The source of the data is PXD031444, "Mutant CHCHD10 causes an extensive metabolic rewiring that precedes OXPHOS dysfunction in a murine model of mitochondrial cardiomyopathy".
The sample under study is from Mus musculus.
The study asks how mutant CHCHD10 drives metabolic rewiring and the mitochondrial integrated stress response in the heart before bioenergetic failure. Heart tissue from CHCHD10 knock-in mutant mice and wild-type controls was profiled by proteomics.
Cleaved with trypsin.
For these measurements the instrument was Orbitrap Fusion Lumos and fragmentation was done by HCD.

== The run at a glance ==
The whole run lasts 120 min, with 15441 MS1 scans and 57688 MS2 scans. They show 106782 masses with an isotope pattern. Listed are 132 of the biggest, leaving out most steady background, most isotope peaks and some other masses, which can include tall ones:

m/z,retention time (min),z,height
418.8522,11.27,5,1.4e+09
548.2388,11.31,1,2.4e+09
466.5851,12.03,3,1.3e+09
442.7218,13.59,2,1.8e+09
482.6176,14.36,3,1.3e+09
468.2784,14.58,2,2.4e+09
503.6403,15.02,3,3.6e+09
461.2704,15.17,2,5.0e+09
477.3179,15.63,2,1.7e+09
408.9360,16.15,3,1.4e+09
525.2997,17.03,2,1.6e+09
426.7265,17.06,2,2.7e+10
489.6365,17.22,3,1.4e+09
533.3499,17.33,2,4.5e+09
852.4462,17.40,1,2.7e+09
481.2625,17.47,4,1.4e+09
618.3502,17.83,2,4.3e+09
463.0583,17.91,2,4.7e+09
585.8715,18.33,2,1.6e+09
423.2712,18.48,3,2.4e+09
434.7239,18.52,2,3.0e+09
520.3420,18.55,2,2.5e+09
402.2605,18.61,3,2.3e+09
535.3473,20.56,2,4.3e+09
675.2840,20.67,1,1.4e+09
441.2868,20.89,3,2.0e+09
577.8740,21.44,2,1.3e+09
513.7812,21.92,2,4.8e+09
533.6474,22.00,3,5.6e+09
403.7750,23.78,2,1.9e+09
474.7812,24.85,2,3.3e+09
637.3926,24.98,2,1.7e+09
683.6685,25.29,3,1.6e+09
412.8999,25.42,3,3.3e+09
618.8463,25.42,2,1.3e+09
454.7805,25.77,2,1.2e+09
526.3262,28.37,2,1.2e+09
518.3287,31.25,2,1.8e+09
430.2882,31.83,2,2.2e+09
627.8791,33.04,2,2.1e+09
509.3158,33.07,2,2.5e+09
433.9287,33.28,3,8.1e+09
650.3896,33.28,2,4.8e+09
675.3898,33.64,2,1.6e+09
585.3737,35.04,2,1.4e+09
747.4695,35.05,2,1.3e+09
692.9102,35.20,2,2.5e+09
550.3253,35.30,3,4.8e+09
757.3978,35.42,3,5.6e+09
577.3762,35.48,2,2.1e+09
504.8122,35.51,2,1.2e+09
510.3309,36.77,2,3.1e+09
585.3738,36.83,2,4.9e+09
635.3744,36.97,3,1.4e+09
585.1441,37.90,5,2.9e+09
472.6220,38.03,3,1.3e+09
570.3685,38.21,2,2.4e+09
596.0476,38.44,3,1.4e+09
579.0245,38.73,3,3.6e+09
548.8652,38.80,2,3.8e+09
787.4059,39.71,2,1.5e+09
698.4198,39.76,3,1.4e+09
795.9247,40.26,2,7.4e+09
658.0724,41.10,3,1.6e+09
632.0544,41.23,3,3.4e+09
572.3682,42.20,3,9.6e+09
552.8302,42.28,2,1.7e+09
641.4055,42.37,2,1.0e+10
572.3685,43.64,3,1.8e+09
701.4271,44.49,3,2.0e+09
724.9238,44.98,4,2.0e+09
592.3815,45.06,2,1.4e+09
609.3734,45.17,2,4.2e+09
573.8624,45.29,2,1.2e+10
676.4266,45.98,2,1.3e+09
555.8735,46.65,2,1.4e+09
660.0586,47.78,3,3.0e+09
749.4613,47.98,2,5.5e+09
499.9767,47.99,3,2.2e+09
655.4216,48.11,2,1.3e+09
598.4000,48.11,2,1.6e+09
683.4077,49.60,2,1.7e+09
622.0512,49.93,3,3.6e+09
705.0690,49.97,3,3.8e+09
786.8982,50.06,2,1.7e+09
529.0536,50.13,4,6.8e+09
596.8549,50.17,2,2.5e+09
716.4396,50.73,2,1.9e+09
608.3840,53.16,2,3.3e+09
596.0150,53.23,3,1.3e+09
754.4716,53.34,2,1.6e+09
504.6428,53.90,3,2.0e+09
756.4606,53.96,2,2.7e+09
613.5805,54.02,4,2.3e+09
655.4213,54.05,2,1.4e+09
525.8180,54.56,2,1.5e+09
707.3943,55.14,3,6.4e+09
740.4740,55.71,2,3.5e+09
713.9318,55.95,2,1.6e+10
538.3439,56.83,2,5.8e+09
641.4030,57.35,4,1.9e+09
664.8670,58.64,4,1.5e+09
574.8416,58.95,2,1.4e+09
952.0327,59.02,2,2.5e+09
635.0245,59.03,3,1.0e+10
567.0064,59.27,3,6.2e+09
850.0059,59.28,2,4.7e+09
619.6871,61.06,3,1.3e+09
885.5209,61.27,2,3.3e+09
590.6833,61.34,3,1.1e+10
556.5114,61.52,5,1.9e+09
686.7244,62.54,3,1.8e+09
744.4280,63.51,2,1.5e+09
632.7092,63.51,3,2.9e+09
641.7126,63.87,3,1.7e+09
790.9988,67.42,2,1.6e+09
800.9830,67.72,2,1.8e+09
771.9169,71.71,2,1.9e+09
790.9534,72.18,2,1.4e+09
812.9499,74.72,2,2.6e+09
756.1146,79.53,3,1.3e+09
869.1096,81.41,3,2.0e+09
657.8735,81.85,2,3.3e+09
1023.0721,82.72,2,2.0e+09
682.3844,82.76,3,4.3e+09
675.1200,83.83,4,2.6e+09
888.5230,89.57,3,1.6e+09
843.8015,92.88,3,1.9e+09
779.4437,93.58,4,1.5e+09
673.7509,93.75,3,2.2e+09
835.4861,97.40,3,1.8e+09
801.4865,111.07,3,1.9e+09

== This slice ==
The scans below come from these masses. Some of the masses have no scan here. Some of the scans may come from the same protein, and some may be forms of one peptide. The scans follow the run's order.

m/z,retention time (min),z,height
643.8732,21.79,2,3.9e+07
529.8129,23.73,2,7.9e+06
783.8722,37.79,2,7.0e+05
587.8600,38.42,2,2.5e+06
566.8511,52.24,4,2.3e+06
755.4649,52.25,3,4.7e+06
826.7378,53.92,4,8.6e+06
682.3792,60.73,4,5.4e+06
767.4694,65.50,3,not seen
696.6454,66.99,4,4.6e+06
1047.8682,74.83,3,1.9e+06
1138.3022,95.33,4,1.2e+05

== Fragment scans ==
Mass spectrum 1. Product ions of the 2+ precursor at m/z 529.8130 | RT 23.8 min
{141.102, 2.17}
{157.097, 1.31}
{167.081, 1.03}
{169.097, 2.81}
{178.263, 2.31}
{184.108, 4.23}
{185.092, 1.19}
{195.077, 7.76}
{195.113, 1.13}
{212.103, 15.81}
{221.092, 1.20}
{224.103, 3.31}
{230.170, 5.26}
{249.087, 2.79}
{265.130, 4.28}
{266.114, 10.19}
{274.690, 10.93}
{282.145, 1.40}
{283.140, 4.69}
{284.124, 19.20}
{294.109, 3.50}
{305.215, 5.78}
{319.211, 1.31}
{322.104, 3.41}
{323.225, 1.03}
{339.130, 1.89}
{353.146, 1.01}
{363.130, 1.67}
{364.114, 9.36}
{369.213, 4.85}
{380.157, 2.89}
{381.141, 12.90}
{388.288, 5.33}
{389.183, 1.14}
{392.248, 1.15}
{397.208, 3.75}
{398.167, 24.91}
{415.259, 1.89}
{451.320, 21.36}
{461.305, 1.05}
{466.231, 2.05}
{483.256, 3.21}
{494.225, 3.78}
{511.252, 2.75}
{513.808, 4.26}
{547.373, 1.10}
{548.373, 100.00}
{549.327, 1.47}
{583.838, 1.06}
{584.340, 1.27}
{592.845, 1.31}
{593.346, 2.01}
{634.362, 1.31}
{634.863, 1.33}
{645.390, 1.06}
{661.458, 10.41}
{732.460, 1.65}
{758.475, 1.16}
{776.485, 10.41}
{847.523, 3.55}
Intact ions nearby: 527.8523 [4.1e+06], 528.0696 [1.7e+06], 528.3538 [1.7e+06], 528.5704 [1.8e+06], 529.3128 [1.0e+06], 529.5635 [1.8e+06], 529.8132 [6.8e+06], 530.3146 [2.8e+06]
Interpreted peaks:
451.320  y1 +K[TMTpro]
548.373  y2 +P
661.458  y3 +L
776.485  y4 +D
847.523  y5 +A
212.103  b2 +NP
283.140  b3 +A
398.167  b4 +D
511.252  b5 +L
758.475  y4-H2O
415.259  y5-H2O++
195.077  b2-NH3
265.130  b3-H2O
266.114  b3-NH3
380.157  b4-H2O
381.141  b4-NH3
494.225  b5-NH3
184.108  a2
483.256  a5
141.102  int(PA-CO)
169.097  int(PA)
284.124  int(PAD)
397.208  int(PADL)
305.215  intact tag
Putative peptide: NPADLPK[TMTpro]
Conf.: 0.98

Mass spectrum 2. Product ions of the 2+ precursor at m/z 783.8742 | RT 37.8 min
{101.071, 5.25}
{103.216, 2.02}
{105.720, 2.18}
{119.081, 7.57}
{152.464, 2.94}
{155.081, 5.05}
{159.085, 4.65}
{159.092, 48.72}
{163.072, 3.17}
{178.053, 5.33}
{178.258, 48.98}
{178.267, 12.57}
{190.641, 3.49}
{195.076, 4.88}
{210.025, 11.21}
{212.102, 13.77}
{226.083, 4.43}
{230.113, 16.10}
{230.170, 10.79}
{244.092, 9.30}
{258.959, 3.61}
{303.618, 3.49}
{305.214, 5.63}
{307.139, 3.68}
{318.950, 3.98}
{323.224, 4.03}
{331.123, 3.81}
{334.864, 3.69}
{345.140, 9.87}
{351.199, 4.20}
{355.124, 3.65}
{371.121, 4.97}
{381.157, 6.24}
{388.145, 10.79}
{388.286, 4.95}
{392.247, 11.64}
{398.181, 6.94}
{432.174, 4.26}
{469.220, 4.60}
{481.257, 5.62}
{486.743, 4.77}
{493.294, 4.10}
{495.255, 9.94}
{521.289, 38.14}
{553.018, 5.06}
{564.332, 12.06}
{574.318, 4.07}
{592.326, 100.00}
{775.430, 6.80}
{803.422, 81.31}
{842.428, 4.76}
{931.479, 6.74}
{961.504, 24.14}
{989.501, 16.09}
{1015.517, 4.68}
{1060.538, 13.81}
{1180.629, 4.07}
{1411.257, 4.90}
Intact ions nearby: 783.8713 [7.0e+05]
Interpreted peaks:
163.072  y2 +SG
392.247  b1 +[TMTpro]-S
521.289  b2 +E
592.326  b3 +A
803.422  b5 +PN
989.501  b6 +W
1060.538  b7 +A
388.145  y4-H2O
574.318  b3-H2O
493.294  a2
564.332  a3
775.430  a5
961.504  a6
212.102  int(PN)
230.113  int(TQ)
244.092  int(QD)
331.123  int(QDS)
345.140  int(TQD)
398.181  int(PNW)
432.174  int(TQDS)
469.220  int(APNW)
101.071  Imm-Q
159.092  Imm-W
305.214  intact tag
Putative peptide: [TMTpro]-SEAPNWATQDSG
Conf.: 0.99

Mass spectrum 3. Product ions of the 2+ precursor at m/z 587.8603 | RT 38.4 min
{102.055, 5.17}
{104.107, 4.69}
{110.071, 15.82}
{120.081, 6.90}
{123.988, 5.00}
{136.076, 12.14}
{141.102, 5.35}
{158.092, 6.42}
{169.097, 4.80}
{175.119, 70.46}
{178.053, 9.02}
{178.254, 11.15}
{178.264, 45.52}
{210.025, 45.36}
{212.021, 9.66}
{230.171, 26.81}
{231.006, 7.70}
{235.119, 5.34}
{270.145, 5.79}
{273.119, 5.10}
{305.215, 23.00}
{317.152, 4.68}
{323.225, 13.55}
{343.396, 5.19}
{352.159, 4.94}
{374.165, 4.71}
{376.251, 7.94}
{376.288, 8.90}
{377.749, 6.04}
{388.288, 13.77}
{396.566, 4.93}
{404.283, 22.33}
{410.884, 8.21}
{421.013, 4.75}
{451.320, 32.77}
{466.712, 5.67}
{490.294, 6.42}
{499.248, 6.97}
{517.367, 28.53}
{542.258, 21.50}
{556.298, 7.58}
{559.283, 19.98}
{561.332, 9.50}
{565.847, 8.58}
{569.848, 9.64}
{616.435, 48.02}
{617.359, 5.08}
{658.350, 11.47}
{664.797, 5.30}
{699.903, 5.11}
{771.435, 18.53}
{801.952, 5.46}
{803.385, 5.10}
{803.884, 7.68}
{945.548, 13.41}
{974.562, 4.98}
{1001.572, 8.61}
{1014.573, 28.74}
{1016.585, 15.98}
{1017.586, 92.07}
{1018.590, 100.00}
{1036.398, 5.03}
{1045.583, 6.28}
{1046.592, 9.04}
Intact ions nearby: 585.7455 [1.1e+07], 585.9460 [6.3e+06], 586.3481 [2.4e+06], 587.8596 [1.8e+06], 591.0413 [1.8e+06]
Interpreted peaks:
175.119  y1 +R
559.283  y5
658.350  y6 +V
771.435  y7 +L
404.283  b1 +[TMTpro]-V
517.367  b2 +L
616.435  b3 +V
158.092  y1-NH3
273.119  y2-NH3
374.165  y3-NH3
542.258  y5-NH3
376.288  a1
270.145  int(PAT)
305.215  intact tag
Putative peptide: [TMTpro]-VLVPATDR
Conf.: 0.90

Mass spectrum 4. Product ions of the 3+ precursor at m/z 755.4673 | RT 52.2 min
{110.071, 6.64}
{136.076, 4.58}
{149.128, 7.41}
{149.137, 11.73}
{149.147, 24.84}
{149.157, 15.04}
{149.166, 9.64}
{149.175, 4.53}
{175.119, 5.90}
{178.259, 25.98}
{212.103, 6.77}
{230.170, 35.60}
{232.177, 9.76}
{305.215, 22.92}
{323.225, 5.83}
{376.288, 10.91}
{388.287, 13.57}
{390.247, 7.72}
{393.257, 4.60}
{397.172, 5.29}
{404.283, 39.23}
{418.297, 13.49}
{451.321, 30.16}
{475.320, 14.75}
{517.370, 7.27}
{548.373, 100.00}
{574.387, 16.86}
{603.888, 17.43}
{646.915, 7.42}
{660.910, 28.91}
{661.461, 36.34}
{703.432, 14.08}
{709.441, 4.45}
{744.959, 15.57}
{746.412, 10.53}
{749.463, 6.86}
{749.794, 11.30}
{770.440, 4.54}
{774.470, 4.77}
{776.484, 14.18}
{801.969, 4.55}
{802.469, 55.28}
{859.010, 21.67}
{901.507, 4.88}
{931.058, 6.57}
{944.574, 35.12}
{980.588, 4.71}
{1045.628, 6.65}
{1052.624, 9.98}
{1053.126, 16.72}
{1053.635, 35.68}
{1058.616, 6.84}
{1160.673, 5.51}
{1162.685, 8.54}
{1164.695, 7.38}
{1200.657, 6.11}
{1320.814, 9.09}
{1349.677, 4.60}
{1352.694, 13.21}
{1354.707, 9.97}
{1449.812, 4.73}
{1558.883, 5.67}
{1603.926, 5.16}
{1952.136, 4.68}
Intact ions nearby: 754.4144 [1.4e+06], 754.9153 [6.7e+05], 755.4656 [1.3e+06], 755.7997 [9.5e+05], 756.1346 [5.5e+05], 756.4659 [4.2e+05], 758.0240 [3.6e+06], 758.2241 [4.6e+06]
Against scan 1, this peptide measures about 1205.77 Da heavier. Shared peaks include scan 1's y1, y2, y3 and y4. Shifted by that mass: that scan's b4 to 1603.926 (b10 here).
Interpreted peaks:
451.321  y1 +K[TMTpro]
548.373  y2 +P
661.461  y3 +L
776.484  y4 +D
944.574  y6 +PA
1058.616  y7 +N
931.058  y12++
404.283  b1 +[TMTpro]-V
475.320  b2 +A
574.387  b3 +V
703.432  b4 +E
774.470  b5 +A
603.888  b6++ +K[TMTpro]
1320.814  b7 +N
660.910  b7++
709.441  b8++ +P
744.959  b9++ +A
1603.926  b10 +D
802.469  b10++
859.010  b11++ +L
376.288  a1
749.463  precursor-H2O+++
749.794  precursor-NH3+++
212.103  int(NP)
305.215  intact tag
Putative peptide: [TMTpro]-VAVEAK[TMTpro]NPADLPK[TMTpro]
Conf.: 0.99

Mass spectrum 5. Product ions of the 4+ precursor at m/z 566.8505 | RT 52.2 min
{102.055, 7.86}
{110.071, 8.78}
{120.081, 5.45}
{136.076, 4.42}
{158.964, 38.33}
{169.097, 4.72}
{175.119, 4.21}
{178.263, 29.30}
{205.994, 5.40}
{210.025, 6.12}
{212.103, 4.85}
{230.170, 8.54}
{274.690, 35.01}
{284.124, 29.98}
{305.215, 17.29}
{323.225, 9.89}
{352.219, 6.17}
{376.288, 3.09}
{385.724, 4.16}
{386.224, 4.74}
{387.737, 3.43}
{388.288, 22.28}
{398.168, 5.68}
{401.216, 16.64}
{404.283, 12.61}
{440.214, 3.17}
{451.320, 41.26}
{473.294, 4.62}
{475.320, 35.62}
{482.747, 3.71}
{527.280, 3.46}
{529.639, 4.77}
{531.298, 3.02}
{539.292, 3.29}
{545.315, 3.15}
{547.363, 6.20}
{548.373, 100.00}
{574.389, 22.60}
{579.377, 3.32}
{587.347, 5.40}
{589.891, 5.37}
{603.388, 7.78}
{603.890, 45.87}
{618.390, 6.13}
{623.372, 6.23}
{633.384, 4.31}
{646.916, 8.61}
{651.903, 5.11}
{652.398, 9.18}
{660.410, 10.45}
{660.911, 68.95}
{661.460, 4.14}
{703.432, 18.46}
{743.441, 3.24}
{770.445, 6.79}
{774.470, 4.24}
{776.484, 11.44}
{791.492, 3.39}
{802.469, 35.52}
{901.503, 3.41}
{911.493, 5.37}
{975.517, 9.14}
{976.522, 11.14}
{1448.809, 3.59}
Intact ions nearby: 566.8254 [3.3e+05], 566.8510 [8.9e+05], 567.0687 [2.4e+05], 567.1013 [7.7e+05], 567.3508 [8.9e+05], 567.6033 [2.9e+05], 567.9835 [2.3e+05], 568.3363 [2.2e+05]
The same neutral mass as scan 4, in a different charge state and at about the same time. The peaks in common include scan 4's b5, b6++, b7++, b10++, y1, y2, y3 and y4.
Interpreted peaks:
451.320  y1 +K[TMTpro]
548.373  y2 +P
274.690  y2++
661.460  y3 +L
776.484  y4 +D
404.283  b1 +[TMTpro]-V
475.320  b2 +A
574.389  b3 +V
703.432  b4 +E
774.470  b5 +A
603.890  b6++ +K[TMTpro]
660.911  b7++ +N
802.469  b10++ +PAD
651.903  b7-H2O++
652.398  b7-NH3++
376.288  a1
169.097  int(PA)
212.103  int(NP)
284.124  int(PAD)
398.168  int(NPAD)
618.390  int(AK[TMTpro]N)
102.055  Imm-E
305.215  intact tag
Putative peptide: [TMTpro]-VAVEAK[TMTpro]NPADLPK[TMTpro]
Conf.: 0.99

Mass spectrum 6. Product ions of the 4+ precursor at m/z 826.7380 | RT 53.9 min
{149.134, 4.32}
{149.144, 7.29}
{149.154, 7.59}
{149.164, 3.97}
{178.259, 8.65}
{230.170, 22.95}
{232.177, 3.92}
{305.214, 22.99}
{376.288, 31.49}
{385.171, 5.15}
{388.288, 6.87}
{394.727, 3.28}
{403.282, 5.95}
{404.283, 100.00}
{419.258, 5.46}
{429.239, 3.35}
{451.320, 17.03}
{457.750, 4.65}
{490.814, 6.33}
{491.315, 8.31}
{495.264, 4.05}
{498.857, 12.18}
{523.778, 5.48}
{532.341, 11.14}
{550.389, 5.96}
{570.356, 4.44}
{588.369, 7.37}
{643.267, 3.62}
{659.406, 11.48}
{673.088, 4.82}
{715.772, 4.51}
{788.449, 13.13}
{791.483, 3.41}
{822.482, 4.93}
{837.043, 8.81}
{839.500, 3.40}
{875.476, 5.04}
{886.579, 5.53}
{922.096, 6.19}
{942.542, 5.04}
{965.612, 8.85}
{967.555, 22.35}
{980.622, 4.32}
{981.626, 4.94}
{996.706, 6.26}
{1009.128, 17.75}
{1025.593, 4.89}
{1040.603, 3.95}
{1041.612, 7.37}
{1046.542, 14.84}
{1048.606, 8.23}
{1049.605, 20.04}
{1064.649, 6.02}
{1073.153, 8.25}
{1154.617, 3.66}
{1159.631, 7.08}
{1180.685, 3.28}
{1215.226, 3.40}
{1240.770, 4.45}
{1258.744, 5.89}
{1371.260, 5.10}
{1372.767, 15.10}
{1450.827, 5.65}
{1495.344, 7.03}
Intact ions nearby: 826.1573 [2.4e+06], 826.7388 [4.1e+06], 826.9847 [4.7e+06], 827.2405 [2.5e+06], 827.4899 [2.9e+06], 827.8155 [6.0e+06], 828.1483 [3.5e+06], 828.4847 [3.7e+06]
Interpreted peaks:
451.320  y1 +K[TMTpro]
996.706  y3 +LK[TMTpro]
498.857  y3++
1240.770  y5 +ED
837.043  y6++ +K[TMTpro]
886.579  y7++ +V
922.096  y8++ +A
965.612  y9++ +S
1009.128  y10++ +S
673.088  y10+++
1073.153  y11++ +Q
715.772  y11+++
791.483  y14+++ +GGL
1215.226  y15++ +G
1258.744  y16++ +S
839.500  y16+++
1450.827  y20++
967.555  y20+++
404.283  b1 +[TMTpro]-V
588.369  b3 +PS
659.406  b4 +A
788.449  b5 +E
875.476  b6 +S
1046.542  b9 +GGG
1159.631  b10 +L
1154.617  b18++
1064.649  y11-NH3++
570.356  b3-H2O
376.288  a1
822.482  precursor-NH3++++
385.171  int(PSAE)
305.214  intact tag
Putative peptide: [TMTpro]-VPSAESGGGLQSSAVK[TMTpro]EDLK[TMTpro]K[TMTpro]
Conf.: 0.99

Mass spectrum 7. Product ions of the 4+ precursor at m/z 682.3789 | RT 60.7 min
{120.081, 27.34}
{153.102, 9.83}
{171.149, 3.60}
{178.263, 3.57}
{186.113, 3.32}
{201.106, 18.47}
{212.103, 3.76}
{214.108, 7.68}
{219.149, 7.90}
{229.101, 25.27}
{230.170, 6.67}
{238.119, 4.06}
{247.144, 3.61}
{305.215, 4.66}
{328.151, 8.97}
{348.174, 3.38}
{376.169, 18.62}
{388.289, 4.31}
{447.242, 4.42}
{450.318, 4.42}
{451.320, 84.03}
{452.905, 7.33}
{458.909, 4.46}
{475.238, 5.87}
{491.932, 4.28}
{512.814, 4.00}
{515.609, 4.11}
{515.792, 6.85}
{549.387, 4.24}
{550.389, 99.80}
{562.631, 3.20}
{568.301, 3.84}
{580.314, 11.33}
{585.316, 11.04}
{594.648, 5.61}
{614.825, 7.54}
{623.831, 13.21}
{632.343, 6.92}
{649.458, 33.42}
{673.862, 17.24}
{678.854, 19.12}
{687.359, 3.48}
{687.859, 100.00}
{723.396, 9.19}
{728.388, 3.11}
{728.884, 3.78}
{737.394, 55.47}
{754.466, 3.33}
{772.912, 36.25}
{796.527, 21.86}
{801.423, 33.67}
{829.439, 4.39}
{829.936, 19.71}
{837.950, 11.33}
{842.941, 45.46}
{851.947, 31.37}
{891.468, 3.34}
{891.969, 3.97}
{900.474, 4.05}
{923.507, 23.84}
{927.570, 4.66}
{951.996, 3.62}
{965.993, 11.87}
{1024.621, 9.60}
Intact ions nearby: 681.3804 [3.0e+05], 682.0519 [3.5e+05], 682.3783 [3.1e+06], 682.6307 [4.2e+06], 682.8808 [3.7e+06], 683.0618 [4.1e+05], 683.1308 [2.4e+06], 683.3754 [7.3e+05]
Interpreted peaks:
451.320  y1 +K[TMTpro]
550.389  y2 +V
649.458  y3 +V
796.527  y4 +F
927.570  y5 +M
1024.621  y6 +P
512.814  y6++
754.466  b4
515.792  b6++ +FE
580.314  b7++ +E
623.831  b8++ +S
687.859  b9++ +Q
458.909  b9+++
737.394  b10++ +V
491.932  b10+++
772.912  b11++ +A
515.609  b11+++
801.423  b12++ +G
851.947  b13++ +T
568.301  b13+++
900.474  b14++ +P
965.993  b15++ +M
614.825  b8-H2O++
678.854  b9-H2O++
728.388  b10-H2O++
728.884  b10-NH3++
842.941  b13-H2O++
891.468  b14-H2O++
201.106  int(PM-CO)
219.149  int(VF-CO)
229.101  int(PM)
247.144  int(VF)
376.169  int(PMF)
475.238  int(PMFV)
120.081  Imm-F
305.215  intact tag
891.969  b14-H2O++ M+1
Putative peptide: [TMTpro]-RGHVFEESQVAGTPMFVVK[TMTpro]
Conf.: 0.99

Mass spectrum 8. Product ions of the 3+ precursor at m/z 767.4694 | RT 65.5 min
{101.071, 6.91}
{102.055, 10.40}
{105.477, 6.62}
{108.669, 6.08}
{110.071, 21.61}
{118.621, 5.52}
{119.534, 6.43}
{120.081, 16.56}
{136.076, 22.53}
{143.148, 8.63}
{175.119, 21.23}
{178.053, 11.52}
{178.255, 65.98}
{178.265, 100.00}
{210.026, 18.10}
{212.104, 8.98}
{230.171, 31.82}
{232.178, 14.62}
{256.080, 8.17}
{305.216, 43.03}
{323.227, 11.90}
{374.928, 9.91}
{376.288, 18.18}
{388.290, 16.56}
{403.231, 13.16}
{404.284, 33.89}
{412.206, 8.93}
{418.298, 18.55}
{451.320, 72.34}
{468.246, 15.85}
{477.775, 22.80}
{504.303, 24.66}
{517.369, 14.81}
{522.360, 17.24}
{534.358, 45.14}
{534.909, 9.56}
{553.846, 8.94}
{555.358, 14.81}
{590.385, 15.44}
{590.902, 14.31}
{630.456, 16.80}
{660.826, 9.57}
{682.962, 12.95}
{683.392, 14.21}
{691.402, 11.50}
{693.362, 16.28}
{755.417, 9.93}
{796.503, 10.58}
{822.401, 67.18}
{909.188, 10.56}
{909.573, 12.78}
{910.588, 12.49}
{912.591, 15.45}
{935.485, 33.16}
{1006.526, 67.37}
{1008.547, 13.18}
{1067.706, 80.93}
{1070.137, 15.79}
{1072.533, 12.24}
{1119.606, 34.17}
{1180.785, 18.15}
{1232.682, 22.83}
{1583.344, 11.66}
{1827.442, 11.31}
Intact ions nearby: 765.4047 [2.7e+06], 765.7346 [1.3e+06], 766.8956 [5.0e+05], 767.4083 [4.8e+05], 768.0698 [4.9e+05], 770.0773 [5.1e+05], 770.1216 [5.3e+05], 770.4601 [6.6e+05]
Interpreted peaks: no ion series assigned
Putative peptide: no peptide assigned
Seems to contain ions of: [TMTpro]-VC[Carbamidomethyl]EEIAIIPSK[TMTpro]K[TMTpro] (3+, m/z 767.14): y1 451.320, b4 822.401, b5 935.485, b6 1006.526, y4 1067.706, b7 1119.606, y5 1180.785, b8 1232.682

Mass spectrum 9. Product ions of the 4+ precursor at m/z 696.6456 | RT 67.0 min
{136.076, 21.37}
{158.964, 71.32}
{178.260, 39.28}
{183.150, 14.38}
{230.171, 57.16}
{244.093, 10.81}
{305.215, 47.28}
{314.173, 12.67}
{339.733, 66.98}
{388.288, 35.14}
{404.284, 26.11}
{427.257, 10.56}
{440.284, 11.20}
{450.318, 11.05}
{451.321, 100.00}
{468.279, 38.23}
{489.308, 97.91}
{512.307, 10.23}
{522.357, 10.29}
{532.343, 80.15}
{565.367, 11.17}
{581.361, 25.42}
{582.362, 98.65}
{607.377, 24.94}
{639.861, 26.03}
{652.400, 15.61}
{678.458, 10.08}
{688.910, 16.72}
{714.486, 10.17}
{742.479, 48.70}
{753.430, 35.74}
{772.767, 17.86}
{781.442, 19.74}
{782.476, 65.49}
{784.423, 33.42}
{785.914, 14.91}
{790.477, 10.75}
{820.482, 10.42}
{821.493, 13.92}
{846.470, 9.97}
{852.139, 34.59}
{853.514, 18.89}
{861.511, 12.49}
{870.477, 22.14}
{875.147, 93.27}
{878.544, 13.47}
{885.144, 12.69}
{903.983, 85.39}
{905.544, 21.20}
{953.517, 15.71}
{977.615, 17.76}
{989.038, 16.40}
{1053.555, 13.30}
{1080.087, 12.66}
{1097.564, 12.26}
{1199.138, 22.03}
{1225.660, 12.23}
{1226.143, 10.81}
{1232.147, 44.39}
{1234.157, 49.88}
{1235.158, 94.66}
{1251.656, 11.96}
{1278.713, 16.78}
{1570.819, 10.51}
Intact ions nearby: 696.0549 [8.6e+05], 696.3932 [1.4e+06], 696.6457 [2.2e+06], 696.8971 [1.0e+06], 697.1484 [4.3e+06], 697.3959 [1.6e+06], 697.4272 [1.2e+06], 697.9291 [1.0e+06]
Interpreted peaks:
451.321  y1 +K[TMTpro]
678.458  y3 +AR
339.733  y3++
878.544  y5 +AE
977.615  y6 +V
489.308  y6++
1278.713  y8 +WD
639.861  y8++
1570.819  y10 +YE
785.914  y10++
772.767  y14+++
468.279  b1 +[TMTpro]-Y
581.361  b2 +L
652.400  b3 +A
781.442  b4 +E
607.377  b5++ +K[TMTpro]
688.910  b6++ +Y
753.430  b7++ +E
846.470  b8++ +W
903.983  b9++ +D
953.517  b10++ +V
989.038  b11++ +A
1053.555  b12++ +E
790.477  y4-NH3
861.511  y5-NH3
440.284  a1
314.173  int(LAE)
136.076  Imm-Y
305.215  intact tag
Putative peptide: [TMTpro]-YLAEK[TMTpro]YEWDVAEARK[TMTpro]
Conf.: 0.99

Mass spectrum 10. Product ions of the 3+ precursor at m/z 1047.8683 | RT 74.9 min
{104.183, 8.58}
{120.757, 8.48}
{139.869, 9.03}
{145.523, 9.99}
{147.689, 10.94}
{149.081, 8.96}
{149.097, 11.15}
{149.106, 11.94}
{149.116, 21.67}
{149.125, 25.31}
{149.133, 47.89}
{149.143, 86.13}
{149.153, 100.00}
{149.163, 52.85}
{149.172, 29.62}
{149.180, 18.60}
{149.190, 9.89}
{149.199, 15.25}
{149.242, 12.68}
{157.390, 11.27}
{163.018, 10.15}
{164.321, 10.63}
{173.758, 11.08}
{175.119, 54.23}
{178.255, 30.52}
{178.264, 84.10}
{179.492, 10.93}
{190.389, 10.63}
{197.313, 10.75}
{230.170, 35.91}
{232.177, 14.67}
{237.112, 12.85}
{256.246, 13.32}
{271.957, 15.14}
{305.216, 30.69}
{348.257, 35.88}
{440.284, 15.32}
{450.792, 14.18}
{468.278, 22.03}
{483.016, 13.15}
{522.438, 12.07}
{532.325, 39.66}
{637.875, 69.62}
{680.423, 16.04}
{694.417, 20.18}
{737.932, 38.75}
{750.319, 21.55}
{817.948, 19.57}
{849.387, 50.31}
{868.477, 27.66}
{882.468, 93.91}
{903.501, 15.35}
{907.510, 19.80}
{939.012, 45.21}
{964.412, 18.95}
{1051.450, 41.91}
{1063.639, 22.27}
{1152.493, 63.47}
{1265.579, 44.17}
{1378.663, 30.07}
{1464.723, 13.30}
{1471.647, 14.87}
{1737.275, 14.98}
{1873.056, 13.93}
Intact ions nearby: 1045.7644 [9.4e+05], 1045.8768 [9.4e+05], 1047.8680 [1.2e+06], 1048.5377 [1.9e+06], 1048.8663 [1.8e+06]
Interpreted peaks:
175.119  y1 +R
750.319  y6
849.387  y7 +V
964.412  y8 +D
1051.450  y9 +S
1152.493  y10 +T
1265.579  y11 +L
1378.663  y12 +L
468.278  b1 +[TMTpro]-Y
450.792  b2++ +K[TMTpro]
1063.639  b3 +Y
532.325  b3++
637.875  b5++ +PN
694.417  b6++ +I
737.932  b7++ +S
817.948  b8++ +C[Carbamidomethyl]
882.468  b9++ +E
939.012  b10++ +L
440.284  a1
305.216  intact tag
Putative peptide: [TMTpro]-YK[TMTpro]YPNISC[Carbamidomethyl]ELLTSDVSQMNDR
Conf.: 0.99

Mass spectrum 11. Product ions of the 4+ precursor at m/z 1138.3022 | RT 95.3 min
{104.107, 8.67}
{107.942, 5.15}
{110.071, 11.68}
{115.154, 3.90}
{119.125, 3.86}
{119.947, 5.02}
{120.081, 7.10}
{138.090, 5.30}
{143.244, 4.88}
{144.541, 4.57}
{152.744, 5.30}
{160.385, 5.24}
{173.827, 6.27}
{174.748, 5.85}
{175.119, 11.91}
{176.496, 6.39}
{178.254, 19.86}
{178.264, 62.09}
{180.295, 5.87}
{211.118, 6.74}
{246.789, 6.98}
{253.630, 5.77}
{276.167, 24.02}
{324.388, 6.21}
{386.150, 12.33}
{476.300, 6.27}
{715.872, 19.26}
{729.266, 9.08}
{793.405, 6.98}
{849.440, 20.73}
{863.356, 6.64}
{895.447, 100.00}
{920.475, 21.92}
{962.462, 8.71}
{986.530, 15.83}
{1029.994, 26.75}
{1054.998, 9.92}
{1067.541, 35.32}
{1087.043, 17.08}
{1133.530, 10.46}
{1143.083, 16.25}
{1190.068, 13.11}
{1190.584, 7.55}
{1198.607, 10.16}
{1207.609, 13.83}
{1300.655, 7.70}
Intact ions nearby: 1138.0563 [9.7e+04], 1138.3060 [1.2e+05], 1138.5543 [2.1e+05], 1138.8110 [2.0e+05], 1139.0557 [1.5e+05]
Interpreted peaks:
175.119  y1 +R
276.167  y2 +T
986.530  y9
715.872  y13++
895.447  y16++ +PFD
1029.994  y19++ +PGD
1143.083  y21++ +IL
1207.609  y22++ +Q[Deamidated]
1300.655  y23++ +W
849.440  b6
920.475  b7 +A
1067.541  b8 +F
1133.530  b17++
1190.068  b18++ +I
1198.607  y22-H2O++
386.150  int(PQC[Carbamidomethyl])
110.071  Imm-H
120.081  Imm-F
Putative peptide: [TMTpro]-SNTGGQAFPQC[Carbamidomethyl]VFDHWQ[Deamidated]ILPGDPFDNSSRPSQVVAETR
Conf.: 0.75
Other candidates: [TMTpro]-SNTGGQAFPQ[Deamidated]C[Carbamidomethyl]VFDHWQILPGDPFDNSSRPSQVVAETR [0.05]; anything else [0.20]
The site of the modification is ambiguous.

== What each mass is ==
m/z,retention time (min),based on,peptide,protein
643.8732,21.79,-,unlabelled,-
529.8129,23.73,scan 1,NPADLPK[TMTpro],Eef2
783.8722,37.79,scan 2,[TMTpro]-SEAPNWATQDSG,Eif3e
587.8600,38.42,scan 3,[TMTpro]-VLVPATDR,Eif3e
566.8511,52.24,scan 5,[TMTpro]-VAVEAK[TMTpro]NPADLPK[TMTpro],Eef2
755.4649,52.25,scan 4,[TMTpro]-VAVEAK[TMTpro]NPADLPK[TMTpro],Eef2
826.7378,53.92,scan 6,[TMTpro]-VPSAESGGGLQSSAVK[TMTpro]EDLK[TMTpro]K[TMTpro],Chchd6
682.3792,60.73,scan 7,[TMTpro]-RGHVFEESQVAGTPMFVVK[TMTpro],Eef2
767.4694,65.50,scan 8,unlabelled,-
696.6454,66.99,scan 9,[TMTpro]-YLAEK[TMTpro]YEWDVAEARK[TMTpro],Eef2
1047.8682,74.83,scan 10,[TMTpro]-YK[TMTpro]YPNISC[Carbamidomethyl]ELLTSDVSQMNDR,Ppp6r3
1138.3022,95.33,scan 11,[TMTpro]-SNTGGQAFPQC[Carbamidomethyl]VFDHWQ[Deamidated]ILPGDPFDNSSRPSQVVAETR (site uncertain),Eef2

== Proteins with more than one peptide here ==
- Scans 1, 4, 5, 7, 9 and 11: 5 peptides of Elongation factor 2 (Eef2, P58252). These scans cover residues 507-519, 634-648, 767-785 and 802-839 of its 858 residues.
- Scans 2 and 3: 2 peptides of Eukaryotic translation initiation factor 3 subunit E (Eif3e, P60229). These scans cover residues 156-163 and 432-443 of its 445 residues.